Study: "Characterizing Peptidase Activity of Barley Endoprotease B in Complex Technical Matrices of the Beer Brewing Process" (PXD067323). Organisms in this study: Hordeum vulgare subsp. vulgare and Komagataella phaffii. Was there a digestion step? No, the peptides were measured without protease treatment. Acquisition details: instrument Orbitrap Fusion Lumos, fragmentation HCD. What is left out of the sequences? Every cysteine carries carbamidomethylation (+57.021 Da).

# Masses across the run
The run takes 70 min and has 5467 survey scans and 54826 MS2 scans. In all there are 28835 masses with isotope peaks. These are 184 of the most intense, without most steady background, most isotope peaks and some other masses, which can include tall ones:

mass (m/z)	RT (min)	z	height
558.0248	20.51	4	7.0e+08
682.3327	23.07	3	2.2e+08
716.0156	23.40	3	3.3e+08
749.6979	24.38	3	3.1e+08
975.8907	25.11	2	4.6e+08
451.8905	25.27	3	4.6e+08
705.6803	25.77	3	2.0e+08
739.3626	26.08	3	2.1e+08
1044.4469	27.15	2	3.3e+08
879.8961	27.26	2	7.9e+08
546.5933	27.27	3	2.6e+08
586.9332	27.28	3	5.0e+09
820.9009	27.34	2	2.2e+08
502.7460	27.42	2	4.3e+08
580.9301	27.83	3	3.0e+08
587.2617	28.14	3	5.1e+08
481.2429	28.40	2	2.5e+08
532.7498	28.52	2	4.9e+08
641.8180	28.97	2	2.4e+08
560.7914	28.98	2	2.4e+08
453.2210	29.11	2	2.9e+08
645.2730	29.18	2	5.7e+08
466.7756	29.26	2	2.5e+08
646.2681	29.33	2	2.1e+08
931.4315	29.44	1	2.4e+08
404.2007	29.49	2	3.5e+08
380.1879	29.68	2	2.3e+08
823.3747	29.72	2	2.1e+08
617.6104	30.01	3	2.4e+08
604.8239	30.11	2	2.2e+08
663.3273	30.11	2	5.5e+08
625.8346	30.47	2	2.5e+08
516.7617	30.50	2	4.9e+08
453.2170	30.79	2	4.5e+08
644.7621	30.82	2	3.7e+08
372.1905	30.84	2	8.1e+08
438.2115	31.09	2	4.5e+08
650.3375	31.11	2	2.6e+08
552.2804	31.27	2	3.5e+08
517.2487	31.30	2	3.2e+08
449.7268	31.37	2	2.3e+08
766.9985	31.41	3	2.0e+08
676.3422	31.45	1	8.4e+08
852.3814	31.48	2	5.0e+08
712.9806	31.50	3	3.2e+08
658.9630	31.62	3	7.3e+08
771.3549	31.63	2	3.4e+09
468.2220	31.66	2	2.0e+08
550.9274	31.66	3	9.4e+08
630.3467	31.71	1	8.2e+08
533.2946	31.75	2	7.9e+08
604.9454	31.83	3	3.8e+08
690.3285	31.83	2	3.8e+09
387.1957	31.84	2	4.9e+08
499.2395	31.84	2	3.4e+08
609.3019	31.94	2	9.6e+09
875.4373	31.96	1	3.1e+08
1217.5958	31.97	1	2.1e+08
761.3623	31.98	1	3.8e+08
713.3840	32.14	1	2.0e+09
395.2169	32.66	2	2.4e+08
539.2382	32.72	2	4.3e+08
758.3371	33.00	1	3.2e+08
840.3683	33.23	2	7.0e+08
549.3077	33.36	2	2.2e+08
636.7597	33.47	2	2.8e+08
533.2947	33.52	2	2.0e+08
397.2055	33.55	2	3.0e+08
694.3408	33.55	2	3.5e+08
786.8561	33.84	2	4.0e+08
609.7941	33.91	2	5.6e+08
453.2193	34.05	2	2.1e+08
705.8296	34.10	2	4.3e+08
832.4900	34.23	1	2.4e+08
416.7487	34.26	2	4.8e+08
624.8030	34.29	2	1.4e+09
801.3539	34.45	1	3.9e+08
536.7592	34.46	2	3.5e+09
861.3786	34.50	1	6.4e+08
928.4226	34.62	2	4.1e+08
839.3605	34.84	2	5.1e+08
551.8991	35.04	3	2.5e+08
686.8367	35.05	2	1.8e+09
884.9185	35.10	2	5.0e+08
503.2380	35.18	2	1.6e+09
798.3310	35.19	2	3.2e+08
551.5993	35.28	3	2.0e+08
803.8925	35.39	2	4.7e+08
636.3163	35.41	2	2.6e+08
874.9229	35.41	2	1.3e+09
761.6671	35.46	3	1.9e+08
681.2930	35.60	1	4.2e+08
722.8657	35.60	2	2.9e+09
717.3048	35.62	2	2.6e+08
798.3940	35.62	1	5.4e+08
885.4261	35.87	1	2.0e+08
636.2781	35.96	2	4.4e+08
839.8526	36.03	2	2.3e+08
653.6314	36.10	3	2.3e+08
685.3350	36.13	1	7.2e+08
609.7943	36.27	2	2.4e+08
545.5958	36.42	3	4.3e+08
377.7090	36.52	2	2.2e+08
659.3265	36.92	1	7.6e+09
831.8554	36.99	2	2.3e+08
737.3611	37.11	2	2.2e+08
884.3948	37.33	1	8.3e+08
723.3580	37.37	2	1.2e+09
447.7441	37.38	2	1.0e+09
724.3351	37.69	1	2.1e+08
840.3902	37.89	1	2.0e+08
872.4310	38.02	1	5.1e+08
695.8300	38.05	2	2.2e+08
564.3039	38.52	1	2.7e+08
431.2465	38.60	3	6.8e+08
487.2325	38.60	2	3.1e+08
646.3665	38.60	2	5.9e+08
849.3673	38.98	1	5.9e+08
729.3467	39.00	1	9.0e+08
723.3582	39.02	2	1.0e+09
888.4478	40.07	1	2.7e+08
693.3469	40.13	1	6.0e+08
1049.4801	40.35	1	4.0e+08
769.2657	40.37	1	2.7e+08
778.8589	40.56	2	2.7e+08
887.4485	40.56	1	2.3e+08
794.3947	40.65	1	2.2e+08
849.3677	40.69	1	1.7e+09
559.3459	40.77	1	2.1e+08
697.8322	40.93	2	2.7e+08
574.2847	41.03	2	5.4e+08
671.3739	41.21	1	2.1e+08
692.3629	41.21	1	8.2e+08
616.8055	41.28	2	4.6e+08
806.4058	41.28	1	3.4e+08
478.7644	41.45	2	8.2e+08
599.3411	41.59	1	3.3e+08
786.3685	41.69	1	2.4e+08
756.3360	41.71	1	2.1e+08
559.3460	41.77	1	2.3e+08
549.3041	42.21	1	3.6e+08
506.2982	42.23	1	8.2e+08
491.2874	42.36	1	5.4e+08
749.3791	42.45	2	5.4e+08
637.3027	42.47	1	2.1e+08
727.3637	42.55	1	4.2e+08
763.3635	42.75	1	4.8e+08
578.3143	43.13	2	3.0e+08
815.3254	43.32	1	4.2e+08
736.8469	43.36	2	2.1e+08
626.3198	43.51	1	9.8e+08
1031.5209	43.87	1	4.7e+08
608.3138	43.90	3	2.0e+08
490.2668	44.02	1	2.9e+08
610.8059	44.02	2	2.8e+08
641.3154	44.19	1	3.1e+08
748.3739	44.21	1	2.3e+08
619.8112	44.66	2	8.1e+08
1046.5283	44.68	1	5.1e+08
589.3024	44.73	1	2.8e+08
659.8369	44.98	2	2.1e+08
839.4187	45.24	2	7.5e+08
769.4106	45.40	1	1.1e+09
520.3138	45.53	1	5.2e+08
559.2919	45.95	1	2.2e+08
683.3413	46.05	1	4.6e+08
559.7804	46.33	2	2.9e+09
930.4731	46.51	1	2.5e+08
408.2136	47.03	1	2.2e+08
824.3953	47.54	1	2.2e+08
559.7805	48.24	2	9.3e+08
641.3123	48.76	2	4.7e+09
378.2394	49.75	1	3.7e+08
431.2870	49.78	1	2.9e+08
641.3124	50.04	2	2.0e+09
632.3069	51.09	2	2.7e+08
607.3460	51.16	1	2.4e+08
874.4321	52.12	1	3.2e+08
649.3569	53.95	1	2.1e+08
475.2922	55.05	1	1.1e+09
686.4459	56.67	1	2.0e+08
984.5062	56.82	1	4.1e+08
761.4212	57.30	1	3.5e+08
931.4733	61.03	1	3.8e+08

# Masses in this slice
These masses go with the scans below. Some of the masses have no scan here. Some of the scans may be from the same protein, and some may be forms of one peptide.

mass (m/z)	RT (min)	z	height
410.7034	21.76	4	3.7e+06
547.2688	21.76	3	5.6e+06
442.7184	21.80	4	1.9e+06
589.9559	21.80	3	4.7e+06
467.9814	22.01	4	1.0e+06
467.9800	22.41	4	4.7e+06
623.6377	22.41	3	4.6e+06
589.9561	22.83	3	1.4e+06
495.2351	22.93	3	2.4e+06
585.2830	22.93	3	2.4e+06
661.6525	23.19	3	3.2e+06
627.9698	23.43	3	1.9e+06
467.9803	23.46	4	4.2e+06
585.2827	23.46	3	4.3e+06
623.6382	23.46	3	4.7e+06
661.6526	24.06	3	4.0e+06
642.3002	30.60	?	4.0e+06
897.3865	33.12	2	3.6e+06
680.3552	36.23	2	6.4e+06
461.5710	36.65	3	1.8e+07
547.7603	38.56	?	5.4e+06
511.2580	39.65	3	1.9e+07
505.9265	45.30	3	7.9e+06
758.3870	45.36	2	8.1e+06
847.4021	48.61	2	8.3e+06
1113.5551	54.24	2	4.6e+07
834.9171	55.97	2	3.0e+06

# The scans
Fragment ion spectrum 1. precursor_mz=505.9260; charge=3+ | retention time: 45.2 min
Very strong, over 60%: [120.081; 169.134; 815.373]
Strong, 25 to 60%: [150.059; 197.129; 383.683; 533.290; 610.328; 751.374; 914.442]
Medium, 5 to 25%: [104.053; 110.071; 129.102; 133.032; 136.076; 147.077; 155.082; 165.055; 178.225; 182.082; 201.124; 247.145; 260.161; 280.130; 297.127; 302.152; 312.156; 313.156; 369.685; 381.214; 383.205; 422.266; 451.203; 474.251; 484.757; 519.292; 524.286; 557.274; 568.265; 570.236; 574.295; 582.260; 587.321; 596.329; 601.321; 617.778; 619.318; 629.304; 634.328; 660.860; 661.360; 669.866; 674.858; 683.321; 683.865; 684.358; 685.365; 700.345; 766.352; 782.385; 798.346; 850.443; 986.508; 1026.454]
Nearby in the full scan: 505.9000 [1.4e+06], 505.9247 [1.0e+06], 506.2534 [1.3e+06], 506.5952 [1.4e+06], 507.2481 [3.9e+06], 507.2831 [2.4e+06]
Top hit: RDTPSKPPSVPGFM [fairly confident, 90%]
Protein: Uncharacterized protein (LOC123440652, A0A8I6XRW9, Hordeum vulgare)
Assigned peaks: 104.053 (Imm-M) | 120.081 (Imm-F) | 150.059 (y1) | 297.127 (y2) | 302.152 (int(PGF)) | 381.214 (int(PPSV)) | 383.205 (b7-NH3²⁺) | 451.203 (y4) | 524.286 (b10-H2O²⁺) | 533.290 (b10²⁺) | 557.274 (b5) | 601.321 (b12-H2O²⁺) | 610.328 (b12²⁺) | 674.858 (b13-H2O²⁺) | 683.865 (b13²⁺) | 685.365 (b6)

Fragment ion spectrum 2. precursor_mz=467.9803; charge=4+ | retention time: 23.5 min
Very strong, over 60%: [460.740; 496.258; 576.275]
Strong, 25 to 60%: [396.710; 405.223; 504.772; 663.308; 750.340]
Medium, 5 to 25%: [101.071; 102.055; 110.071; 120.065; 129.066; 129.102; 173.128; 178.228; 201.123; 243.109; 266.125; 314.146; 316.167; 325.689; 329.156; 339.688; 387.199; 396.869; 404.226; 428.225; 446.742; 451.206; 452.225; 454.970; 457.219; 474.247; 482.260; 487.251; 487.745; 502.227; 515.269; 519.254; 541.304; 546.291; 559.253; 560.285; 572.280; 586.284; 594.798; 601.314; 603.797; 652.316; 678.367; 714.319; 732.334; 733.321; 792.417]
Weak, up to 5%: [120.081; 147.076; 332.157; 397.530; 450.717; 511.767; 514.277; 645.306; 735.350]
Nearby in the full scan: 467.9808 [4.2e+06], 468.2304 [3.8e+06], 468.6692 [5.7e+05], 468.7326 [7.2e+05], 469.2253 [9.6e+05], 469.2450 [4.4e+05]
Top hit: GVRDLHNQAQSSGDRQT [confident, 99%]
Protein: Non-specific lipid-transfer protein (LOC123398807, A0A8I6Y7R8, Hordeum vulgare)
Assigned peaks: 101.071 (Imm-Q) | 102.055 (y1-H2O) | 110.071 (Imm-H) | 120.065 (y1) | 129.102 (a2) | 243.109 (int(NQ)) | 314.146 (int(NQA)) | 329.156 (int(GDR)) | 332.157 (y6²⁺) | 339.688 (b6²⁺) | 387.199 (y3-NH3) | 396.710 (b7²⁺) | 404.226 (y3) | 428.225 (b4) | 451.206 (int(HNQA)) | 452.225 (b8-NH3²⁺) | 457.219 (int(GDRQ)) | 460.740 (b8²⁺) | 487.251 (b9-H2O²⁺) | 487.745 (b9-NH3²⁺) | 496.258 (b9²⁺) | 502.227 (y4-NH3) | 519.254 (y4) | 541.304 (b5) | 559.253 (y5-NH3) | 560.285 (b10²⁺) | 576.275 (y5) | 594.798 (b11-H2O²⁺) | 603.797 (b11²⁺) | 663.308 (y6) | 678.367 (b6) | 732.334 (y7-H2O) | 733.321 (y7-NH3) | 750.340 (y7) | 792.417 (b7)

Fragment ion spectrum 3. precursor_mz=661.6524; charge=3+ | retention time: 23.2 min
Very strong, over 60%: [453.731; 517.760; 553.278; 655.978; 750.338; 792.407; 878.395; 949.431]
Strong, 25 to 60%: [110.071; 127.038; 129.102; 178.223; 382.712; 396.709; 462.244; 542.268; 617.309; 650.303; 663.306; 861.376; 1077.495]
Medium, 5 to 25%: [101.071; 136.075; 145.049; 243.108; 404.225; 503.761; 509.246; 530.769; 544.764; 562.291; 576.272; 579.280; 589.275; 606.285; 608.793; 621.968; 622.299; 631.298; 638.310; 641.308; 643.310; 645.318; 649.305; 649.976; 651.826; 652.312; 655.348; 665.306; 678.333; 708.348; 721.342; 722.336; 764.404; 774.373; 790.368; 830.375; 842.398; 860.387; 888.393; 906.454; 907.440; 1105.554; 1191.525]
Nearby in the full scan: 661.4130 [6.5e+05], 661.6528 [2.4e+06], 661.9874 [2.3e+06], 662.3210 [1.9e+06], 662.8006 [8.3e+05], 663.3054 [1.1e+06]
Against scan 2, this peptide measures about 114.04 Da heavier. Shared peaks include that scan's y3, y5, y6 and y7. Moved by the same mass, divided by the ion's charge: that scan's b4 to 542.268 (b5 here), b5 to 655.348 (b6 here), b6 to 792.407 (b7 here), b6²⁺ to 396.709 (b7²⁺ here), b7 to 906.454 (b8 here).
Top hit: NGVRDLHNQAQSSGDRQT [confident, 99%]
Protein: Non-specific lipid-transfer protein (LOC123398807, A0A8I6Y7R8, Hordeum vulgare)
Assigned peaks: 101.071 (Imm-Q) | 110.071 (Imm-H) | 243.108 (int(NQ)) | 396.709 (b7²⁺) | 404.225 (y3) | 453.731 (b8²⁺) | 509.246 (b9-NH3²⁺) | 517.760 (b9²⁺) | 542.268 (b5) | 544.764 (b10-NH3²⁺) | 553.278 (b10²⁺) | 576.272 (y5) | 608.793 (b11-NH3²⁺) | 617.309 (b11²⁺) | 652.312 (b12-NH3²⁺) | 655.348 (b6) | 655.978 (prec-NH3³⁺) | 663.306 (y6) | 721.342 (y13²⁺) | 750.338 (y7) | 790.368 (b15²⁺) | 792.407 (b7) | 860.387 (y8-H2O) | 861.376 (y8-NH3) | 878.395 (y8) | 906.454 (b8) | 949.431 (y9) | 1077.495 (y10) | 1105.554 (b10) | 1191.525 (y11)

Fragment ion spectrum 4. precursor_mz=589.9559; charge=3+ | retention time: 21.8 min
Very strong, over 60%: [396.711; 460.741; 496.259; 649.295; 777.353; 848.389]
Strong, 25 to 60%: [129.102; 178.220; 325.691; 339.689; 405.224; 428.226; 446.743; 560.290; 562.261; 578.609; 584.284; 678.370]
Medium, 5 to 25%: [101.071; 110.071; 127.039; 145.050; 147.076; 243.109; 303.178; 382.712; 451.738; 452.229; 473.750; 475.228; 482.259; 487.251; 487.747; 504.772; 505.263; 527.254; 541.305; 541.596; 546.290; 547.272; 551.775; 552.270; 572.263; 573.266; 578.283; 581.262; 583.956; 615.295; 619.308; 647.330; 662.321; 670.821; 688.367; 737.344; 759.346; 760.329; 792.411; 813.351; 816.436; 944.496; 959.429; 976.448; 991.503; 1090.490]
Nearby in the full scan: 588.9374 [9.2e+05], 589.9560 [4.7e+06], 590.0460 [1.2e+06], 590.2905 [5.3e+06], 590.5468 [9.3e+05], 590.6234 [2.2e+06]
Compared with scan 2, this peptide measures about 101.05 Da lighter. The peaks in common include scan 2's b5, b6, b6²⁺, b7, b7²⁺, b8²⁺, b9²⁺ and b10²⁺. Shifted by that mass: scan 2's y3 to 303.178 (y2 here), y5 to 475.228 (y4 here), y6 to 562.261 (y5 here), y7 to 649.295 (y6 here).
Top hit: GVRDLHNQAQSSGDRQ [confident, 99%]
Protein: Non-specific lipid-transfer protein (LOC123398807, A0A8I6Y7R8, Hordeum vulgare)
Assigned peaks: 101.071 (Imm-Q) | 110.071 (Imm-H) | 129.102 (a2) | 147.076 (y1) | 243.109 (int(NQ)) | 303.178 (y2) | 339.689 (b6²⁺) | 396.711 (b7²⁺) | 428.226 (b4) | 451.738 (b8-H2O²⁺) | 452.229 (b8-NH3²⁺) | 460.741 (b8²⁺) | 475.228 (y4) | 487.251 (b9-H2O²⁺) | 487.747 (b9-NH3²⁺) | 496.259 (b9²⁺) | 541.305 (b5) | 551.775 (b10-NH3²⁺) | 560.290 (b10²⁺) | 562.261 (y5) | 583.956 (prec-H2O³⁺) | 584.284 (prec-NH3³⁺) | 649.295 (y6) | 670.821 (y12²⁺) | 678.370 (b6) | 759.346 (y7-H2O) | 760.329 (y7-NH3) | 777.353 (y7) | 792.411 (b7) | 848.389 (y8) | 959.429 (y9-NH3) | 976.448 (y9) | 991.503 (b9) | 1090.490 (y10)

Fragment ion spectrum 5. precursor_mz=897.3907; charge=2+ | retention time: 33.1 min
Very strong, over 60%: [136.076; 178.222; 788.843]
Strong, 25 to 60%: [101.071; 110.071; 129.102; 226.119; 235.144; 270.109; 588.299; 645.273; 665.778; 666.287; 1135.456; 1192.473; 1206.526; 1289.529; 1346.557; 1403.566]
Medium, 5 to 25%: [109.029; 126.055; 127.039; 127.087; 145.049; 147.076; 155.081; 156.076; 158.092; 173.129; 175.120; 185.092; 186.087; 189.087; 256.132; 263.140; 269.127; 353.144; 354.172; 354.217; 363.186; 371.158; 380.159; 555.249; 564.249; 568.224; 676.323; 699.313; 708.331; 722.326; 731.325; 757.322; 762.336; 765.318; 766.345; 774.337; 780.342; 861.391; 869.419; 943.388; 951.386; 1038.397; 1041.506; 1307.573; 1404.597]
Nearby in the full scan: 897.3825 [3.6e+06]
Top hit: YVQGGPGPSGECCNGVR [confident, 99%]
Protein: Non-specific lipid-transfer protein (LOC123398807, A0A8I6Y7R8, Hordeum vulgare)
Assigned peaks: 101.071 (Imm-Q) | 136.076 (Imm-Y) | 158.092 (y1-NH3) | 175.120 (y1) | 235.144 (a2) | 263.140 (b2) | 371.158 (int(PSGE)) | 568.224 (y10²⁺) | 645.273 (y12²⁺) | 757.322 (y15-H2O²⁺) | 765.318 (y6) | 951.386 (y8) | 1038.397 (y9) | 1135.456 (y10) | 1192.473 (y11) | 1289.529 (y12) | 1346.557 (y13) | 1403.566 (y14)

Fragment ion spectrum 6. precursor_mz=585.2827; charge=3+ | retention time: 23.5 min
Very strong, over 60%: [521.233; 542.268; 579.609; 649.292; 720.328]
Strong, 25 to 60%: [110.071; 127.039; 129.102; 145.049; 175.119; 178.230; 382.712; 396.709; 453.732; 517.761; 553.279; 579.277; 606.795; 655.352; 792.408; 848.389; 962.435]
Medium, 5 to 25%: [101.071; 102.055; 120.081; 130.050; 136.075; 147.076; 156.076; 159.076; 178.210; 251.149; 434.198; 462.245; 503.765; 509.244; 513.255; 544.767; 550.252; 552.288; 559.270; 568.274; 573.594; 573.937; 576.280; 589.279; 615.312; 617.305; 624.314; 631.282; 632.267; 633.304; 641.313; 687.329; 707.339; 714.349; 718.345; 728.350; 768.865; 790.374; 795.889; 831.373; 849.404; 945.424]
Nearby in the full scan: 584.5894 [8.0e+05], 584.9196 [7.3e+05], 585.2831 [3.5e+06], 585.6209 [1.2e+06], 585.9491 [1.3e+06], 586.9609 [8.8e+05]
Relative to scan 3, the neutral mass is about 229.11 Da lighter. The peaks in common include scan 3's b6, b7, b7²⁺, b8²⁺, b9²⁺, b10²⁺, b11²⁺ and b15²⁺. Moved by the same mass: that scan's y3 to 175.119 (y1 here), y6 to 434.198 (y4 here), y7 to 521.233 (y5 here), y8 to 649.292 (y6 here), y9 to 720.328 (y7 here).
Top hit: NGVRDLHNQAQSSGDR [confident, 99%]
Protein: Non-specific lipid-transfer protein (LOC123398807, A0A8I6Y7R8, Hordeum vulgare)
Assigned peaks: 101.071 (Imm-Q) | 110.071 (Imm-H) | 175.119 (y1) | 251.149 (int(LH)) | 396.709 (b7²⁺) | 434.198 (y4) | 453.732 (b8²⁺) | 509.244 (b9-NH3²⁺) | 517.761 (b9²⁺) | 521.233 (y5) | 542.268 (b5) | 544.767 (b10-NH3²⁺) | 550.252 (y10²⁺) | 553.279 (b10²⁺) | 579.277 (prec-H2O³⁺) | 579.609 (prec-NH3³⁺) | 606.795 (y11²⁺) | 617.305 (b11²⁺) | 631.282 (y6-H2O) | 632.267 (y6-NH3) | 649.292 (y6) | 655.352 (b6) | 720.328 (y7) | 790.374 (b15²⁺) | 792.408 (b7) | 831.373 (y8-NH3) | 848.389 (y8) | 962.435 (y9)

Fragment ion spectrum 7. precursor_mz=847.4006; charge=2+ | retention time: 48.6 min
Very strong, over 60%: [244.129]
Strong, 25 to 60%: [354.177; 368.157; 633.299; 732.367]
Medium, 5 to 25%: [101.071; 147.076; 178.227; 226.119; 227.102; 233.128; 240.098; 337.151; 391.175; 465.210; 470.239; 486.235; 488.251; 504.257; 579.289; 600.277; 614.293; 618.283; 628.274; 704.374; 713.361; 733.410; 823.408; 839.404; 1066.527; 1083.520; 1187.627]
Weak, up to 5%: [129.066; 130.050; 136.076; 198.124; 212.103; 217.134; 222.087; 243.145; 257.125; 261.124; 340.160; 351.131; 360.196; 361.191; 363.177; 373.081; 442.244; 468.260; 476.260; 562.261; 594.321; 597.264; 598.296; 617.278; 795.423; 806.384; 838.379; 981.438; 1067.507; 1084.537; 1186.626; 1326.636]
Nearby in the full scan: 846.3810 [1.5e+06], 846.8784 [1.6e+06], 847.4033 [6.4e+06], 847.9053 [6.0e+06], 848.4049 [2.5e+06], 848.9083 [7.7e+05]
Top hit: [Gln->pyro-Glu]-QQQPYPQQPQPFPQ [confident, 99%]
Protein: B hordein (C7FB16, Hordeum vulgare)
Assigned peaks: 101.071 (Imm-Q) | 129.066 (y1-H2O) | 130.050 (y1-NH3) | 136.076 (Imm-Y) | 147.076 (y1) | 212.103 (a2) | 222.087 (b2-H2O) | 226.119 (y2-H2O) | 227.102 (y2-NH3) | 233.128 (int(PY-CO)) | 240.098 (b2) | 244.129 (y2) | 257.125 (int(QQ)) | 261.124 (int(PY)) | 340.160 (a3) | 351.131 (b3-NH3) | 354.177 (int(QQP)) | 368.157 (b3) | 465.210 (b4) | 470.239 (y4-H2O) | 486.235 (int(QPYP)) | 488.251 (y4) | 579.289 (int(PQQPQ)) | 600.277 (a5) | 614.293 (int(PYPQQ)) | 628.274 (b5) | 713.361 (y6) | 981.438 (b8) | 1066.527 (y9) | 1326.636 (y11)

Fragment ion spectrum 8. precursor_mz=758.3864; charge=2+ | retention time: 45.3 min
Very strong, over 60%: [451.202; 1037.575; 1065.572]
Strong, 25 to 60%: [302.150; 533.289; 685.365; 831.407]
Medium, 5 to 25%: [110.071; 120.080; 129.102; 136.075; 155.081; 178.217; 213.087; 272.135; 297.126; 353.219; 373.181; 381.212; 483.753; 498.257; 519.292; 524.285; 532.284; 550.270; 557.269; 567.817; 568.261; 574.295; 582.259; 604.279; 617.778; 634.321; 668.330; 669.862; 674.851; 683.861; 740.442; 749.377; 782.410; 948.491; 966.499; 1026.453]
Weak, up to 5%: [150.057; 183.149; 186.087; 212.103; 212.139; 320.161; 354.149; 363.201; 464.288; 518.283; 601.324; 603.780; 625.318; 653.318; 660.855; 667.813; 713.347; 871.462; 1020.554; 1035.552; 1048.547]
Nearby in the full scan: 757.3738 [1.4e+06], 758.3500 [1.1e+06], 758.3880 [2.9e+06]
Same neutral mass as scan 1, at another charge and at about the same time. Shared peaks include that scan's b5, b6, b10²⁺, b13²⁺, y1, y2 and y4.
Top hit: RDTPSKPPSVPGFM [confident, 99%]
Protein: Uncharacterized protein (LOC123440652, A0A8I6XRW9, Hordeum vulgare)
Assigned peaks: 120.080 (Imm-F) | 150.057 (y1) | 155.081 (int(PG)) | 272.135 (b2) | 297.126 (y2) | 302.150 (int(PGF)) | 354.149 (y3) | 373.181 (b3) | 381.212 (int(PPSV)) | 451.202 (y4) | 483.753 (b9²⁺) | 524.285 (b10-H2O²⁺) | 533.289 (b10²⁺) | 550.270 (y5) | 557.269 (b5) | 601.324 (b12-H2O²⁺) | 668.330 (b6-NH3) | 674.851 (b13-H2O²⁺) | 683.861 (b13²⁺) | 685.365 (b6) | 749.377 (prec-H2O²⁺) | 782.410 (b7) | 831.407 (y8) | 948.491 (b9-H2O) | 966.499 (b9) | 1037.575 (a10) | 1048.547 (b10-NH3) | 1065.572 (b10)

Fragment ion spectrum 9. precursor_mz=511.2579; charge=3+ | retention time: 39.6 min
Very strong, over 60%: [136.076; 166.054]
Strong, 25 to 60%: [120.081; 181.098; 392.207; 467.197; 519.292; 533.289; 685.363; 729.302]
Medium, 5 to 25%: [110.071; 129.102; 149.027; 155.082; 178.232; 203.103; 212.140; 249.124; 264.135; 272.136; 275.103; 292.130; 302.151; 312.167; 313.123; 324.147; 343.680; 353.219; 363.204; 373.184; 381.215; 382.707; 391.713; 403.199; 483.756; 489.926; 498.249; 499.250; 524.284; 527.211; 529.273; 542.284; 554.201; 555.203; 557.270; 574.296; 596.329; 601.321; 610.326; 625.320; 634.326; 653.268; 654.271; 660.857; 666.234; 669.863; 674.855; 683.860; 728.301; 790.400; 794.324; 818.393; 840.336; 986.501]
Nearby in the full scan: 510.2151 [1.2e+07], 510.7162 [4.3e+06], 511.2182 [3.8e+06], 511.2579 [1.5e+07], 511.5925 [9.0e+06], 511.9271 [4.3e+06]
Relative to scan 8, this peptide measures about 15.99 Da heavier. The peaks in common include that scan's b2, b3, b5, b6, b9²⁺, b10²⁺ and b13²⁺. Shifted by that mass: that scan's y1 to 166.054, y2 to 313.123, y4 to 467.197.
Top hit: RDTPSKPPSVPGFM[Oxidation] [confident, 99%]
Protein: Uncharacterized protein (LOC123440652, A0A8I6XRW9, Hordeum vulgare)
Assigned peaks: 120.081 (Imm-F) | 155.082 (int(PG)) | 166.054 (y1) | 249.124 (y2-CH4SO) | 272.136 (b2) | 302.151 (int(PGF)) | 313.123 (y2) | 373.184 (b3) | 381.215 (int(PPSV)) | 382.707 (b7-H2O²⁺) | 391.713 (b7²⁺) | 403.199 (y4-CH4SO) | 467.197 (y4) | 483.756 (b9²⁺) | 489.926 (prec-CH4SO³⁺) | 524.284 (b10-H2O²⁺) | 529.273 (a5) | 533.289 (b10²⁺) | 557.270 (b5) | 601.321 (b12-H2O²⁺) | 610.326 (b12²⁺) | 674.855 (b13-H2O²⁺) | 683.860 (b13²⁺) | 685.363 (b6)

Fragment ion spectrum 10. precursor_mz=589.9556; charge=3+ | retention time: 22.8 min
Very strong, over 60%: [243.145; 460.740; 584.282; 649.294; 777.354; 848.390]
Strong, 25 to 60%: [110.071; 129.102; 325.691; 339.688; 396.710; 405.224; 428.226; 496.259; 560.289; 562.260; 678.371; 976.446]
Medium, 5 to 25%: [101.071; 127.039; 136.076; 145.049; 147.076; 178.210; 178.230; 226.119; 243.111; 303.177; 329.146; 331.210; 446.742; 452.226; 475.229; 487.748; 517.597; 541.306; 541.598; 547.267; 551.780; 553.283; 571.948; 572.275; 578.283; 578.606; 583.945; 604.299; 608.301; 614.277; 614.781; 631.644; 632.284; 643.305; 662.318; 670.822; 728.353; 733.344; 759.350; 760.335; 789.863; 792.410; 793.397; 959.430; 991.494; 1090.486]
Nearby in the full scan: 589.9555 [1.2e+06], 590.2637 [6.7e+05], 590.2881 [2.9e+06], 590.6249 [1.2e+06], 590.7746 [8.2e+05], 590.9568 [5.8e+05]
Same precursor as scan 4. The peaks in common include that scan's y4, y5, y6, y7, y8, y9, y10 and y12²⁺.
Top hit: GVRDLHNQAQSSGDRQ [confident, 99%]
Protein: Non-specific lipid-transfer protein (LOC123398807, A0A8I6Y7R8, Hordeum vulgare)
Assigned peaks: 101.071 (Imm-Q) | 110.071 (Imm-H) | 129.102 (a2) | 147.076 (y1) | 243.111 (int(NQ)) | 303.177 (y2) | 339.688 (b6²⁺) | 396.710 (b7²⁺) | 428.226 (b4) | 452.226 (b8-NH3²⁺) | 460.740 (b8²⁺) | 475.229 (y4) | 487.748 (b9-NH3²⁺) | 496.259 (b9²⁺) | 541.306 (b5) | 551.780 (b10-NH3²⁺) | 560.289 (b10²⁺) | 562.260 (y5) | 583.945 (prec-H2O³⁺) | 584.282 (prec-NH3³⁺) | 614.277 (y11²⁺) | 614.781 (y11²⁺ 13C) | 649.294 (y6) | 670.822 (y12²⁺) | 678.371 (b6) | 733.344 (b14²⁺) | 759.350 (y7-H2O) | 760.335 (y7-NH3) | 777.354 (y7) | 792.410 (b7) | 848.390 (y8) | 959.430 (y9-NH3) | 976.446 (y9) | 1090.486 (y10)

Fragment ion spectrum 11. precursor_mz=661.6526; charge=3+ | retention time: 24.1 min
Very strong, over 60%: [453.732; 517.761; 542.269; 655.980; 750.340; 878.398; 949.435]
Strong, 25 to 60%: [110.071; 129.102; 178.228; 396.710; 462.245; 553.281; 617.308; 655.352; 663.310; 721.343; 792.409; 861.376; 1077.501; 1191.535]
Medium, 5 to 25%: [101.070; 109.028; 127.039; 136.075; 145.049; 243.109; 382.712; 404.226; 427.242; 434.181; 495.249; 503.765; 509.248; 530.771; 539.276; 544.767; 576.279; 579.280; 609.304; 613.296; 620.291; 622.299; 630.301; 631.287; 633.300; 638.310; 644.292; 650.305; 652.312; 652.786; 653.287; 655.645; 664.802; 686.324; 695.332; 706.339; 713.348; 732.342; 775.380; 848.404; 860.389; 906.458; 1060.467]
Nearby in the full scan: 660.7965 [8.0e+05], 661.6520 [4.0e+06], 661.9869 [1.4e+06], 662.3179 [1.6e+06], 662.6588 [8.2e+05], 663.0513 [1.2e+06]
Same precursor as scan 3. Recurring here: that scan's y5, y6, y7, y8, y9, y10, y11 and y13²⁺.
Top hit: NGVRDLHNQAQSSGDRQT [confident, 99%]
Protein: Non-specific lipid-transfer protein (LOC123398807, A0A8I6Y7R8, Hordeum vulgare)
Assigned peaks: 101.070 (Imm-Q) | 110.071 (Imm-H) | 243.109 (int(NQ)) | 396.710 (b7²⁺) | 404.226 (y3) | 427.242 (b4) | 453.732 (b8²⁺) | 509.248 (b9-NH3²⁺) | 517.761 (b9²⁺) | 542.269 (b5) | 544.767 (b10-NH3²⁺) | 553.281 (b10²⁺) | 576.279 (y5) | 617.308 (b11²⁺) | 652.312 (b12-NH3²⁺) | 655.352 (b6) | 655.645 (prec-H2O³⁺) | 655.980 (prec-NH3³⁺) | 663.310 (y6) | 664.802 (y12²⁺) | 695.332 (b13-H2O²⁺) | 721.343 (y13²⁺) | 750.340 (y7) | 775.380 (b7-NH3) | 792.409 (b7) | 848.404 (y15-NH3²⁺) | 860.389 (y8-H2O) | 861.376 (y8-NH3) | 878.398 (y8) | 906.458 (b8) | 949.435 (y9) | 1060.467 (y10-NH3) | 1077.501 (y10) | 1191.535 (y11)

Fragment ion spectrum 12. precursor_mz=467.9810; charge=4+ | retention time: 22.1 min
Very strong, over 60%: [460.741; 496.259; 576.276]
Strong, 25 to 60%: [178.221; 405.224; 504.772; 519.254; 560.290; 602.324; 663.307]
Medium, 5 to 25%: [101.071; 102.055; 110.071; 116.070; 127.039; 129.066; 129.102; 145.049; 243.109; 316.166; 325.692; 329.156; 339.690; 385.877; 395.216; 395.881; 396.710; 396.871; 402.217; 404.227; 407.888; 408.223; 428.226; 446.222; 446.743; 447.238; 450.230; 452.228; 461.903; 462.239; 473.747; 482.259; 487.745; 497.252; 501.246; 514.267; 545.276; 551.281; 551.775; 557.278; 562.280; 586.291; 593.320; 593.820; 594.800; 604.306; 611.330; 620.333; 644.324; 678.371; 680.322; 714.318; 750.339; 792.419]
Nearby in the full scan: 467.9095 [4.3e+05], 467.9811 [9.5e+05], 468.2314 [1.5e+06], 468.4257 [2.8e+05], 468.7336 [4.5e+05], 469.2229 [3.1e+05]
The same precursor as scan 2. Shared peaks include that scan's b8²⁺, b9²⁺, b10²⁺, y3, y4, y5, y6 and y7.
Top hit: GVRDLHNQAQSSGDRQT [confident, 99%]
Protein: Non-specific lipid-transfer protein (LOC123398807, A0A8I6Y7R8, Hordeum vulgare)
Assigned peaks: 101.071 (Imm-Q) | 102.055 (y1-H2O) | 110.071 (Imm-H) | 129.102 (a2) | 243.109 (int(NQ)) | 329.156 (int(GDR)) | 339.690 (b6²⁺) | 396.710 (b7²⁺) | 404.227 (y3) | 428.226 (b4) | 452.228 (b8-NH3²⁺) | 460.741 (b8²⁺) | 487.745 (b9-NH3²⁺) | 496.259 (b9²⁺) | 501.246 (y4-H2O) | 519.254 (y4) | 551.281 (b10-H2O²⁺) | 551.775 (b10-NH3²⁺) | 560.290 (b10²⁺) | 576.276 (y5) | 594.800 (b11-H2O²⁺) | 663.307 (y6) | 678.371 (b6) | 750.339 (y7) | 792.419 (b7)

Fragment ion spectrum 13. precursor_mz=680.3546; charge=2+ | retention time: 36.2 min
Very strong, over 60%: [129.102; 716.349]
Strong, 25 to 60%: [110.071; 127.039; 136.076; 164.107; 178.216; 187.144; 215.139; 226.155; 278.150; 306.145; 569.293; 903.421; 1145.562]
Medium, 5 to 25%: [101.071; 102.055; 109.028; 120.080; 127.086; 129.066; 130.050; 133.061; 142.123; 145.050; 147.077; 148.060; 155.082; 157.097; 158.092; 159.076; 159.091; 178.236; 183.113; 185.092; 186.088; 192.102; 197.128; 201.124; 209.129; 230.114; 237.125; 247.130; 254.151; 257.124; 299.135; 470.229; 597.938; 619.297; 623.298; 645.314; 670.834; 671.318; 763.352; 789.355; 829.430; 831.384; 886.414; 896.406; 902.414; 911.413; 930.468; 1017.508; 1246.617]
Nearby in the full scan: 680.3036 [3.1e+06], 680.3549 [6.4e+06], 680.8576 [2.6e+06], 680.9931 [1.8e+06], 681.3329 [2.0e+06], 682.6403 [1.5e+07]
Top hit: ITGASTLPKDEVE [confident, 99%]
Protein: Uncharacterized protein (LOC123427989, A0A8I6X1I0, Hordeum vulgare)
Assigned peaks: 102.055 (Imm-E) | 130.050 (y1-H2O) | 148.060 (y1) | 187.144 (a2) | 197.128 (b2-H2O) | 215.139 (b2) | 230.114 (int(TGA)) | 247.130 (y2) | 254.151 (b3-H2O) | 569.293 (int(PKDEV)) | 619.297 (y5) | 716.349 (y6) | 829.430 (y7) | 930.468 (y8) | 1017.508 (y9) | 1145.562 (y11) | 1246.617 (y12)

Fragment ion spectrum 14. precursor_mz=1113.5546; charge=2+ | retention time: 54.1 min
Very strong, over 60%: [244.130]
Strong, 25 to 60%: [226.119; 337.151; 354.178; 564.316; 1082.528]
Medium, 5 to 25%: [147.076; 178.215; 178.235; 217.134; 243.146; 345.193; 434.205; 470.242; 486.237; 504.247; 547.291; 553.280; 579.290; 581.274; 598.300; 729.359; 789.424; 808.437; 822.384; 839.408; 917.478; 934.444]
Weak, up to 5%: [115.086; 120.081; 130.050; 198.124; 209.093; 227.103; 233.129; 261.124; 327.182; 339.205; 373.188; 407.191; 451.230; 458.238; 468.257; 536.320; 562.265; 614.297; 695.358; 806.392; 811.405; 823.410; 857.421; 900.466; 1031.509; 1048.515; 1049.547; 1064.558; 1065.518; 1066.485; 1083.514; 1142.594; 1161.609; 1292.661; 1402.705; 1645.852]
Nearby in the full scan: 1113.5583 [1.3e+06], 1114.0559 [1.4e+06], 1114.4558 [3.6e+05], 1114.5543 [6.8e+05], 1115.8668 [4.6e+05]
Top hit: [Gln->pyro-Glu]-QPQPFPQQPIPQQPQPYPQ [confident, 99%]
Protein: B hordein (C7FB16, Hordeum vulgare)
Assigned peaks: 120.081 (Imm-F) | 130.050 (y1-NH3) | 147.076 (y1) | 209.093 (b2) | 226.119 (y2-H2O) | 227.103 (y2-NH3) | 233.129 (int(PY-CO)) | 244.130 (y2) | 261.124 (int(PY)) | 337.151 (b3) | 339.205 (int(QPI)) | 354.178 (int(PQQ)) | 373.188 (int(QPF)) | 407.191 (y3) | 434.205 (b4) | 451.230 (int(PQQP)) | 470.242 (int(PQPF)) | 486.237 (y4-H2O) | 504.247 (y4) | 553.280 (a5) | 564.316 (int(PQQPI)) | 579.290 (int(PQQPQ)) | 581.274 (b5) | 598.300 (int(PFPQQ)) | 695.358 (int(PQPFPQ)) | 729.359 (y6) | 806.392 (b7) | 857.421 (y7) | 934.444 (b8) | 1031.509 (b9) | 1082.528 (y9) | 1292.661 (y11) | 1645.852 (y14)

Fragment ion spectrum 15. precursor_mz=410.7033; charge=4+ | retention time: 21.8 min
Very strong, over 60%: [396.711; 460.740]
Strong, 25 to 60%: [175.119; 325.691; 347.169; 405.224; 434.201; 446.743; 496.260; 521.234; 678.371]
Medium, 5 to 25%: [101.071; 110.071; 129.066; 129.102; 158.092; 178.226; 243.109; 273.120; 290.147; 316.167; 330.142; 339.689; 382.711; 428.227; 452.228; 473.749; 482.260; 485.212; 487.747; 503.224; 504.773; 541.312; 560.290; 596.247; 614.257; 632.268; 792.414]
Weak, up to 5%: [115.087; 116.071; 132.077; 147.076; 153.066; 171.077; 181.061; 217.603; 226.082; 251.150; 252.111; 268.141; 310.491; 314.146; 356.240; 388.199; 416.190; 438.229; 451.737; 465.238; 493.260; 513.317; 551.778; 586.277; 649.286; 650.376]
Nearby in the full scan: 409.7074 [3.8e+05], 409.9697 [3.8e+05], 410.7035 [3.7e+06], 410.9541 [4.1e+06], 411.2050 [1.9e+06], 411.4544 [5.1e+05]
Against scan 6, the neutral mass is about 114.04 Da lighter. Shared peaks include scan 6's y1, y4, y5 and y6. Shifted by that mass, divided by the ion's charge: scan 6's b5 to 428.227 (b4 here), b6 to 541.312 (b5 here), b7 to 678.371 (b6 here), b7²⁺ to 339.689 (b6²⁺ here), b8²⁺ to 396.711 (b7²⁺ here).
Top hit: GVRDLHNQAQSSGDR [confident, 99%]
Protein: Non-specific lipid-transfer protein (LOC123398807, A0A8I6Y7R8, Hordeum vulgare)
Assigned peaks: 101.071 (Imm-Q) | 110.071 (Imm-H) | 129.102 (a2) | 158.092 (y1-NH3) | 175.119 (y1) | 217.603 (y4²⁺) | 243.109 (int(NQ)) | 251.150 (int(LH)) | 252.111 (int(HN)) | 273.120 (y2-NH3) | 290.147 (y2) | 314.146 (int(NQA)) | 330.142 (y3-NH3) | 339.689 (b6²⁺) | 347.169 (y3) | 388.199 (b7-NH3²⁺) | 396.711 (b7²⁺) | 416.190 (y4-H2O) | 428.227 (b4) | 434.201 (y4) | 451.737 (b8-H2O²⁺) | 452.228 (b8-NH3²⁺) | 460.740 (b8²⁺) | 487.747 (b9-NH3²⁺) | 496.260 (b9²⁺) | 503.224 (y5-H2O) | 513.317 (a5) | 521.234 (y5) | 541.312 (b5) | 551.778 (b10-NH3²⁺) | 560.290 (b10²⁺) | 632.268 (y6-NH3) | 649.286 (y6) | 650.376 (a6) | 678.371 (b6) | 792.414 (b7)

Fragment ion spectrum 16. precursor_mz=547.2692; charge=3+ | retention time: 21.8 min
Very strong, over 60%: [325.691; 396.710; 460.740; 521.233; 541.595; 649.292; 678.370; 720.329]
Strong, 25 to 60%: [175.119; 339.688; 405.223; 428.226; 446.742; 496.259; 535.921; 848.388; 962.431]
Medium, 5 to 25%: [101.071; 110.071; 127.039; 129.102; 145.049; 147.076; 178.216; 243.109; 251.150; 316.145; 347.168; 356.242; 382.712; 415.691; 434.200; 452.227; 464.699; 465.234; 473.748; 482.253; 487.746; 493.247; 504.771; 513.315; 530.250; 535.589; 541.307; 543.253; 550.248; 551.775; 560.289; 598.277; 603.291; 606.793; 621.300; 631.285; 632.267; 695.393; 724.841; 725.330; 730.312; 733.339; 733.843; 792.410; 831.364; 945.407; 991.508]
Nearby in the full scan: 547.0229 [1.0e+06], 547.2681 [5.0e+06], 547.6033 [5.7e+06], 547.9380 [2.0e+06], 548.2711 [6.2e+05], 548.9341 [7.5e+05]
The same neutral mass as scan 15, at another charge and at about the same time. Shared peaks include that scan's b8²⁺, b9²⁺, b10²⁺, y1, y3, y4, y5 and y6.
Top hit: GVRDLHNQAQSSGDR [confident, 99%]
Protein: Non-specific lipid-transfer protein (LOC123398807, A0A8I6Y7R8, Hordeum vulgare)
Assigned peaks: 101.071 (Imm-Q) | 110.071 (Imm-H) | 129.102 (a2) | 175.119 (y1) | 243.109 (int(NQ)) | 251.150 (int(LH)) | 316.145 (y6-H2O²⁺) | 339.688 (b6²⁺) | 347.168 (y3) | 396.710 (b7²⁺) | 415.691 (y8-H2O²⁺) | 428.226 (b4) | 434.200 (y4) | 452.227 (b8-NH3²⁺) | 460.740 (b8²⁺) | 487.746 (b9-NH3²⁺) | 496.259 (b9²⁺) | 513.315 (a5) | 521.233 (y5) | 541.307 (b5) | 541.595 (prec-NH3³⁺) | 550.248 (y10²⁺) | 551.775 (b10-NH3²⁺) | 560.289 (b10²⁺) | 598.277 (y11-NH3²⁺) | 606.793 (y11²⁺) | 631.285 (y6-H2O) | 632.267 (y6-NH3) | 649.292 (y6) | 678.370 (b6) | 720.329 (y7) | 733.339 (b14²⁺) | 733.843 (y13-NH3²⁺) | 792.410 (b7) | 831.364 (y8-NH3) | 848.388 (y8) | 945.407 (y9-NH3) | 962.431 (y9) | 991.508 (b9)

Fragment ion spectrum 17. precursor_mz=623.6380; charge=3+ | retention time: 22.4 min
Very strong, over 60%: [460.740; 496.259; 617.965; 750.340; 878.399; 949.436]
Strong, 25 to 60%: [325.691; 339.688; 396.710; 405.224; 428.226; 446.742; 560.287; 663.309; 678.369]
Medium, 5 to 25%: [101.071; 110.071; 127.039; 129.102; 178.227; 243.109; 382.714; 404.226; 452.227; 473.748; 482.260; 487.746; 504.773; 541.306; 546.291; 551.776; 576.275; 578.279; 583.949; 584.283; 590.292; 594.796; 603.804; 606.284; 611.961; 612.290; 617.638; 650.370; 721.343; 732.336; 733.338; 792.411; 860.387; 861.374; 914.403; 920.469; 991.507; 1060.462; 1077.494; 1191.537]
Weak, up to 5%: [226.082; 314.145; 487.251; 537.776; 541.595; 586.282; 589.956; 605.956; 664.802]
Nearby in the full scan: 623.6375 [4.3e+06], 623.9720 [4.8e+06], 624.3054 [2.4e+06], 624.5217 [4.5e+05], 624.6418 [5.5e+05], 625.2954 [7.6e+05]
The same neutral mass as scan 2, at another charge. Recurring here: scan 2's b8²⁺, b9²⁺, b10²⁺, b11²⁺, y3, y5, y6 and y7.
Top hit: GVRDLHNQAQSSGDRQT [confident, 99%]
Protein: Non-specific lipid-transfer protein (LOC123398807, A0A8I6Y7R8, Hordeum vulgare)
Assigned peaks: 101.071 (Imm-Q) | 110.071 (Imm-H) | 129.102 (a2) | 243.109 (int(NQ)) | 314.145 (int(NQA)) | 339.688 (b6²⁺) | 396.710 (b7²⁺) | 404.226 (y3) | 428.226 (b4) | 452.227 (b8-NH3²⁺) | 460.740 (b8²⁺) | 487.251 (b9-H2O²⁺) | 487.746 (b9-NH3²⁺) | 496.259 (b9²⁺) | 541.306 (b5) | 551.776 (b10-NH3²⁺) | 560.287 (b10²⁺) | 576.275 (y5) | 594.796 (b11-H2O²⁺) | 603.804 (b11²⁺) | 617.638 (prec-H2O³⁺) | 617.965 (prec-NH3³⁺) | 650.370 (a6) | 663.309 (y6) | 664.802 (y12²⁺) | 678.369 (b6) | 721.343 (y13²⁺) | 732.336 (y7-H2O) | 733.338 (b14²⁺) | 750.340 (y7) | 792.411 (b7) | 860.387 (y8-H2O) | 861.374 (y8-NH3) | 878.399 (y8) | 920.469 (b8) | 949.436 (y9) | 991.507 (b9) | 1060.462 (y10-NH3) | 1077.494 (y10) | 1191.537 (y11)

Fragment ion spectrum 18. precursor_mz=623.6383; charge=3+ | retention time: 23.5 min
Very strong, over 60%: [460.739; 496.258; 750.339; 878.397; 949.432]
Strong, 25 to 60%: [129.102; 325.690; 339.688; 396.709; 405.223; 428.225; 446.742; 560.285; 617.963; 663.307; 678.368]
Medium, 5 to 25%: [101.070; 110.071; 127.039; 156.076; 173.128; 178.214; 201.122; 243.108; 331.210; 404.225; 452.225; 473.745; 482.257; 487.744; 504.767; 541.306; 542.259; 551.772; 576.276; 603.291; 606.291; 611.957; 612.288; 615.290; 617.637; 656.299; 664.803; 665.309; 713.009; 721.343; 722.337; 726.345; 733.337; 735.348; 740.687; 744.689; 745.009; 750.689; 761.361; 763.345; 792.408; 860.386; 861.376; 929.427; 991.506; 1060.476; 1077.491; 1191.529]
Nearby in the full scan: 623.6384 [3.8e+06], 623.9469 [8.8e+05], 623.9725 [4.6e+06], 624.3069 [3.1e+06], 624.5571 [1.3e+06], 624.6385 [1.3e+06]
Same precursor as scan 17. The peaks in common include that scan's y6, y7, y8, y9, y10, y11, y12²⁺ and y13²⁺.
Top hit: GVRDLHNQAQSSGDRQT [confident, 99%]
Protein: Non-specific lipid-transfer protein (LOC123398807, A0A8I6Y7R8, Hordeum vulgare)
Assigned peaks: 101.070 (Imm-Q) | 110.071 (Imm-H) | 129.102 (a2) | 243.108 (int(NQ)) | 339.688 (b6²⁺) | 396.709 (b7²⁺) | 404.225 (y3) | 428.225 (b4) | 452.225 (b8-NH3²⁺) | 460.739 (b8²⁺) | 487.744 (b9-NH3²⁺) | 496.258 (b9²⁺) | 541.306 (b5) | 551.772 (b10-NH3²⁺) | 560.285 (b10²⁺) | 576.276 (y5) | 617.637 (prec-H2O³⁺) | 617.963 (prec-NH3³⁺) | 663.307 (y6) | 664.803 (y12²⁺) | 665.309 (y12²⁺ 13C) | 678.368 (b6) | 721.343 (y13²⁺) | 733.337 (b14²⁺) | 750.339 (y7) | 792.408 (b7) | 860.386 (y8-H2O) | 861.376 (y8-NH3) | 878.397 (y8) | 949.432 (y9) | 991.506 (b9) | 1077.491 (y10) | 1191.529 (y11)

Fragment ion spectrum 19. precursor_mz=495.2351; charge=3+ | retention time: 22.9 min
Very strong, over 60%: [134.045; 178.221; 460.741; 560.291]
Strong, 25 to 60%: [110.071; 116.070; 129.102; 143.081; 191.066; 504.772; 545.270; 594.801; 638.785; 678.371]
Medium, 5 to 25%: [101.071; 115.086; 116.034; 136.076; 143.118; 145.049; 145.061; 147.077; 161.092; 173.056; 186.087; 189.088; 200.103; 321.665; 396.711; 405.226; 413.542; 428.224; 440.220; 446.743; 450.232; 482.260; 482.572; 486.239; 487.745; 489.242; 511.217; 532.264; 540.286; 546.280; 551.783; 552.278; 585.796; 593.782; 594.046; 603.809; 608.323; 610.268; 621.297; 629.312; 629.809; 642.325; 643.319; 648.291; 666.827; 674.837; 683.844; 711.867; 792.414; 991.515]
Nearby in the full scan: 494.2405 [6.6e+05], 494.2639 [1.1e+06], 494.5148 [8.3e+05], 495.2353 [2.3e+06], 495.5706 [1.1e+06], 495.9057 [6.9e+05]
Relative to scan 15, the neutral mass is about 156.10 Da lighter. The peaks in common include scan 15's b4, b6, b7, b7²⁺, b8²⁺ and b10²⁺. Moved by the same mass: that scan's y2 to 134.045 (y1 here), y3 to 191.066 (y2 here).
Top hit: GVRDLHNQAQSSGD [confident, 99%]
Protein: Non-specific lipid-transfer protein (LOC123398807, A0A8I6Y7R8, Hordeum vulgare)
Assigned peaks: 101.071 (Imm-Q) | 110.071 (Imm-H) | 116.034 (y1-H2O) | 129.102 (a2) | 134.045 (y1) | 145.061 (int(SG)) | 173.056 (y2-H2O) | 191.066 (y2) | 200.103 (int(QA)) | 396.711 (b7²⁺) | 428.224 (b4) | 460.741 (b8²⁺) | 487.745 (b9-NH3²⁺) | 551.783 (b10-NH3²⁺) | 560.291 (b10²⁺) | 594.801 (b11-H2O²⁺) | 603.809 (b11²⁺) | 666.827 (b13-H2O²⁺) | 678.371 (b6) | 792.414 (b7) | 991.515 (b9)

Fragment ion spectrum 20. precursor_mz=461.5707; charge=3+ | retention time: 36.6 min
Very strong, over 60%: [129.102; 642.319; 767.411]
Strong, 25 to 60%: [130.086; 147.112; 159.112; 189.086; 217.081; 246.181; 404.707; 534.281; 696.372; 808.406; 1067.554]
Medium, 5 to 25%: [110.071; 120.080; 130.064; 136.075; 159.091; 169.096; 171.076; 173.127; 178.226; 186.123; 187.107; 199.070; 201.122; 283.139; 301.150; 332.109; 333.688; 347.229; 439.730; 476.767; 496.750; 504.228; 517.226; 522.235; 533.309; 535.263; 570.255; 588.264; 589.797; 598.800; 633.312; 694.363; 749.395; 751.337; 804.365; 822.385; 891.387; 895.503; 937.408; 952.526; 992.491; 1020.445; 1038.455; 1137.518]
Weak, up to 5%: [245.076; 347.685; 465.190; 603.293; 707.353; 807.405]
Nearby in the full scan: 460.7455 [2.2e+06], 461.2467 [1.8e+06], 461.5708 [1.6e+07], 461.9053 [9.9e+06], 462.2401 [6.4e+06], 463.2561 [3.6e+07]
Top hit: VSEDGKAYWTVK [confident, 99%]
Protein: Uncharacterized protein (LOC123440652, A0A8I6XRW9, Hordeum vulgare)
Assigned peaks: 129.102 (y1-H2O) | 130.086 (y1-NH3) | 136.075 (Imm-Y) | 147.112 (y1) | 159.091 (Imm-W) | 159.112 (a2) | 169.096 (b2-H2O) | 173.127 (int(TV-CO)) | 186.123 (int(GK)) | 187.107 (b2) | 189.086 (int(SE-CO)) | 199.070 (int(SE-H2O)) | 201.122 (int(TV)) | 217.081 (int(SE)) | 245.076 (int(ED)) | 246.181 (y2) | 301.150 (int(DGK)) | 332.109 (int(SED)) | 347.229 (y3) | 476.767 (y8²⁺) | 522.235 (int(AYWT)) | 533.309 (y4) | 534.281 (y9²⁺) | 589.797 (y10-H2O²⁺) | 598.800 (y10²⁺) | 633.312 (y11-H2O²⁺) | 642.319 (y11²⁺) | 696.372 (y5) | 749.395 (y6-H2O) | 767.411 (y6) | 895.503 (y7) | 952.526 (y8) | 1067.554 (y9) | 1137.518 (b10)

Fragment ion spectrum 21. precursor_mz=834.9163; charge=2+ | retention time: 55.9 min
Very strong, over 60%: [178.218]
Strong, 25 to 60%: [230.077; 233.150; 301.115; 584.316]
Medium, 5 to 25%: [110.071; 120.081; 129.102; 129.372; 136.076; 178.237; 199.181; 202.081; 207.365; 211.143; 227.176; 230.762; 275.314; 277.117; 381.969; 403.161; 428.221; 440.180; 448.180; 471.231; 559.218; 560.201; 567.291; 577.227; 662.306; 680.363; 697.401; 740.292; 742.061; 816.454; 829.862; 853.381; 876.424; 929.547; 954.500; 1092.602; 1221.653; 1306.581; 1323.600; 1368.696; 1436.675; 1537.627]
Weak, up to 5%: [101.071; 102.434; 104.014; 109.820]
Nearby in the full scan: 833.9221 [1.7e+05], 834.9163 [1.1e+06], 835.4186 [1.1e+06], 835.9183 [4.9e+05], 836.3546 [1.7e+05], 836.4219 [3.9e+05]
Top hit: DNAFEYIKNNGGLIT [confident, 99%]
Protein: Uncharacterized protein (LOC123440652, A0A8I6XRW9, Hordeum vulgare)
Assigned peaks: 120.081 (Imm-F) | 136.076 (Imm-Y) | 199.181 (int(LI-CO)) | 202.081 (a2) | 227.176 (int(LI)) | 230.077 (b2) | 233.150 (y2) | 277.117 (int(FE)) | 301.115 (b3) | 440.180 (int(FEY)) | 448.180 (b4) | 559.218 (b5-H2O) | 560.201 (b5-NH3) | 577.227 (b5) | 662.306 (b12²⁺) | 740.292 (b6) | 816.454 (y8) | 853.381 (b7) | 929.547 (y9) | 1092.602 (y10) | 1221.653 (y11) | 1306.581 (b12-NH3) | 1323.600 (b12) | 1368.696 (y12) | 1436.675 (b13)

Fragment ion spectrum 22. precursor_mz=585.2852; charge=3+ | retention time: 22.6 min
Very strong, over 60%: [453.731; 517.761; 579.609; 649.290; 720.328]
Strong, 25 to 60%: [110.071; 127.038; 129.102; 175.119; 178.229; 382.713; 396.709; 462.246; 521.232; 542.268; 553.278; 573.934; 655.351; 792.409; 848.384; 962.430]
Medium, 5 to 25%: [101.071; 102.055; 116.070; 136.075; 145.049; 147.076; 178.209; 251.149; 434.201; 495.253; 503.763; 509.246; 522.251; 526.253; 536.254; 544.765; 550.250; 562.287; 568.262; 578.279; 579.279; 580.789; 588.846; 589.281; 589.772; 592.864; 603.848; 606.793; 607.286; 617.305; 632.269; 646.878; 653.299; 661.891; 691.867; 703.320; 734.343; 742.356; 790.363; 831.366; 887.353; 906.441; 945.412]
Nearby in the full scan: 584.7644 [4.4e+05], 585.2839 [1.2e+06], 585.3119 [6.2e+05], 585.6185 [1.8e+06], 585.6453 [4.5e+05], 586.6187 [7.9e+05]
The same precursor as scan 6. Recurring here: scan 6's y4, y5, y6, y7, y8, y9, y10²⁺ and y11²⁺.
Top hit: NGVRDLHNQAQSSGDR [confident, 99%]
Protein: Non-specific lipid-transfer protein (LOC123398807, A0A8I6Y7R8, Hordeum vulgare)
Assigned peaks: 101.071 (Imm-Q) | 110.071 (Imm-H) | 175.119 (y1) | 251.149 (int(LH)) | 396.709 (b7²⁺) | 434.201 (y4) | 453.731 (b8²⁺) | 509.246 (b9-NH3²⁺) | 517.761 (b9²⁺) | 521.232 (y5) | 542.268 (b5) | 544.765 (b10-NH3²⁺) | 550.250 (y10²⁺) | 553.278 (b10²⁺) | 579.279 (prec-H2O³⁺) | 579.609 (prec-NH3³⁺) | 606.793 (y11²⁺) | 617.305 (b11²⁺) | 632.269 (y6-NH3) | 649.290 (y6) | 655.351 (b6) | 720.328 (y7) | 742.356 (y13²⁺) | 790.363 (b15²⁺) | 792.409 (b7) | 831.366 (y8-NH3) | 848.384 (y8) | 945.412 (y9-NH3) | 962.430 (y9)

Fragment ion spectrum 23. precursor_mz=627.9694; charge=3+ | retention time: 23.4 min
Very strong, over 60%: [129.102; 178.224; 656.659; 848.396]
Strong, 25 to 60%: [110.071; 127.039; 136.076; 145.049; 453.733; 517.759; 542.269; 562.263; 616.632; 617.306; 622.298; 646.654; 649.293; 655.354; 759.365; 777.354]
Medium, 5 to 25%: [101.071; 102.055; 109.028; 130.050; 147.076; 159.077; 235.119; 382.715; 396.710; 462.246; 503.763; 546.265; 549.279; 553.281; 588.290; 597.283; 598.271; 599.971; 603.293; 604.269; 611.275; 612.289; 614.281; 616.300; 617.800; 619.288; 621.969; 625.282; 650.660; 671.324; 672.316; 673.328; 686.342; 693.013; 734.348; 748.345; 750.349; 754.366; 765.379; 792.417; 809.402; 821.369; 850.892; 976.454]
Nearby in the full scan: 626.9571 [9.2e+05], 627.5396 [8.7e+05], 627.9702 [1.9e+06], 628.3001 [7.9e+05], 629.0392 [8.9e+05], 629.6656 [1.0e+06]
Against scan 3, this peptide measures about 101.05 Da lighter. The peaks in common include that scan's b5, b6, b7, b7²⁺, b8²⁺, b9²⁺, b10²⁺ and b11²⁺. Moved by the same mass: scan 3's y6 to 562.263 (y5 here), y7 to 649.293 (y6 here), y8 to 777.354 (y7 here), y9 to 848.396 (y8 here), y10 to 976.454 (y9 here).
Top hit: NGVRDLHNQAQSSGDRQ [confident, 99%]
Protein: Non-specific lipid-transfer protein (LOC123398807, A0A8I6Y7R8, Hordeum vulgare)
Assigned peaks: 101.071 (Imm-Q) | 110.071 (Imm-H) | 130.050 (y1-NH3) | 147.076 (y1) | 396.710 (b7²⁺) | 453.733 (b8²⁺) | 517.759 (b9²⁺) | 542.269 (b5) | 553.281 (b10²⁺) | 562.263 (y5) | 614.281 (y11²⁺) | 617.306 (b11²⁺) | 621.969 (prec-H2O³⁺) | 622.298 (prec-NH3³⁺) | 649.293 (y6) | 655.354 (b6) | 777.354 (y7) | 792.417 (b7) | 848.396 (y8) | 976.454 (y9)

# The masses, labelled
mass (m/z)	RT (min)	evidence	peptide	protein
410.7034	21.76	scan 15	GVRDLHNQAQSSGDR	Non-specific lipid-transfer protein (A0A8I6Y7R8)
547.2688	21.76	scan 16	GVRDLHNQAQSSGDR	Non-specific lipid-transfer protein (A0A8I6Y7R8)
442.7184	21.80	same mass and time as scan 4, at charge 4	GVRDLHNQAQSSGDRQ	Non-specific lipid-transfer protein (A0A8I6Y7R8)
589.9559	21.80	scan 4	GVRDLHNQAQSSGDRQ	Non-specific lipid-transfer protein (A0A8I6Y7R8)
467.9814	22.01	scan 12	GVRDLHNQAQSSGDRQT	Non-specific lipid-transfer protein (A0A8I6Y7R8)
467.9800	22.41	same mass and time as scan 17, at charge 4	GVRDLHNQAQSSGDRQT	Non-specific lipid-transfer protein (A0A8I6Y7R8)
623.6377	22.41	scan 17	GVRDLHNQAQSSGDRQT	Non-specific lipid-transfer protein (A0A8I6Y7R8)
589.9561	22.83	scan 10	GVRDLHNQAQSSGDRQ	Non-specific lipid-transfer protein (A0A8I6Y7R8)
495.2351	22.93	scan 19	GVRDLHNQAQSSGD	Non-specific lipid-transfer protein (A0A8I6Y7R8)
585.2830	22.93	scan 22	NGVRDLHNQAQSSGDR	Non-specific lipid-transfer protein (A0A8I6Y7R8)
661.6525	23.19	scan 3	NGVRDLHNQAQSSGDRQT	Non-specific lipid-transfer protein (A0A8I6Y7R8)
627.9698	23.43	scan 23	NGVRDLHNQAQSSGDRQ	Non-specific lipid-transfer protein (A0A8I6Y7R8)
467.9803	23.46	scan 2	GVRDLHNQAQSSGDRQT	Non-specific lipid-transfer protein (A0A8I6Y7R8)
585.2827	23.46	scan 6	NGVRDLHNQAQSSGDR	Non-specific lipid-transfer protein (A0A8I6Y7R8)
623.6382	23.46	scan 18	GVRDLHNQAQSSGDRQT	Non-specific lipid-transfer protein (A0A8I6Y7R8)
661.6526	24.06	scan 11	NGVRDLHNQAQSSGDRQT	Non-specific lipid-transfer protein (A0A8I6Y7R8)
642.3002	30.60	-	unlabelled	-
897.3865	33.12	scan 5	YVQGGPGPSGECCNGVR	Non-specific lipid-transfer protein (A0A8I6Y7R8)
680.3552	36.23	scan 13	ITGASTLPKDEVE	Uncharacterized protein (A0A8I6X1I0)
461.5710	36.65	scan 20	VSEDGKAYWTVK	Uncharacterized protein (A0A8I6XRW9)
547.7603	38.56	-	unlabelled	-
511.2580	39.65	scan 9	RDTPSKPPSVPGFM[Oxidation]	Uncharacterized protein (A0A8I6XRW9)
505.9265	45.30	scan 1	RDTPSKPPSVPGFM	Uncharacterized protein (A0A8I6XRW9)
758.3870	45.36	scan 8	RDTPSKPPSVPGFM	Uncharacterized protein (A0A8I6XRW9)
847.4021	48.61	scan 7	[Gln->pyro-Glu]-QQQPYPQQPQPFPQ	B hordein (C7FB16)
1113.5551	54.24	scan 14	[Gln->pyro-Glu]-QPQPFPQQPIPQQPQPYPQ	B hordein (C7FB16)
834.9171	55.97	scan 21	DNAFEYIKNNGGLIT	Uncharacterized protein (A0A8I6XRW9)

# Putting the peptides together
- Scans 1, 8, 9, 20 and 21: 3 peptides of Uncharacterized protein (LOC123440652, A0A8I6XRW9, Hordeum vulgare). These scans cover residues 112-125, 203-217 and 306-317 of its 373 residues.
- Scans 2, 3, 4, 5, 6, 10, 11, 12, 15, 16, 17, 18, 19, 22 and 23: 8 peptides of Non-specific lipid-transfer protein (LOC123398807, A0A8I6Y7R8, Hordeum vulgare). These scans cover residues 42-72 of its 117 residues.
- Scans 7 and 14: 2 peptides of B hordein (C7FB16, Hordeum vulgare). These scans cover residues 20-45 of its 265 residues.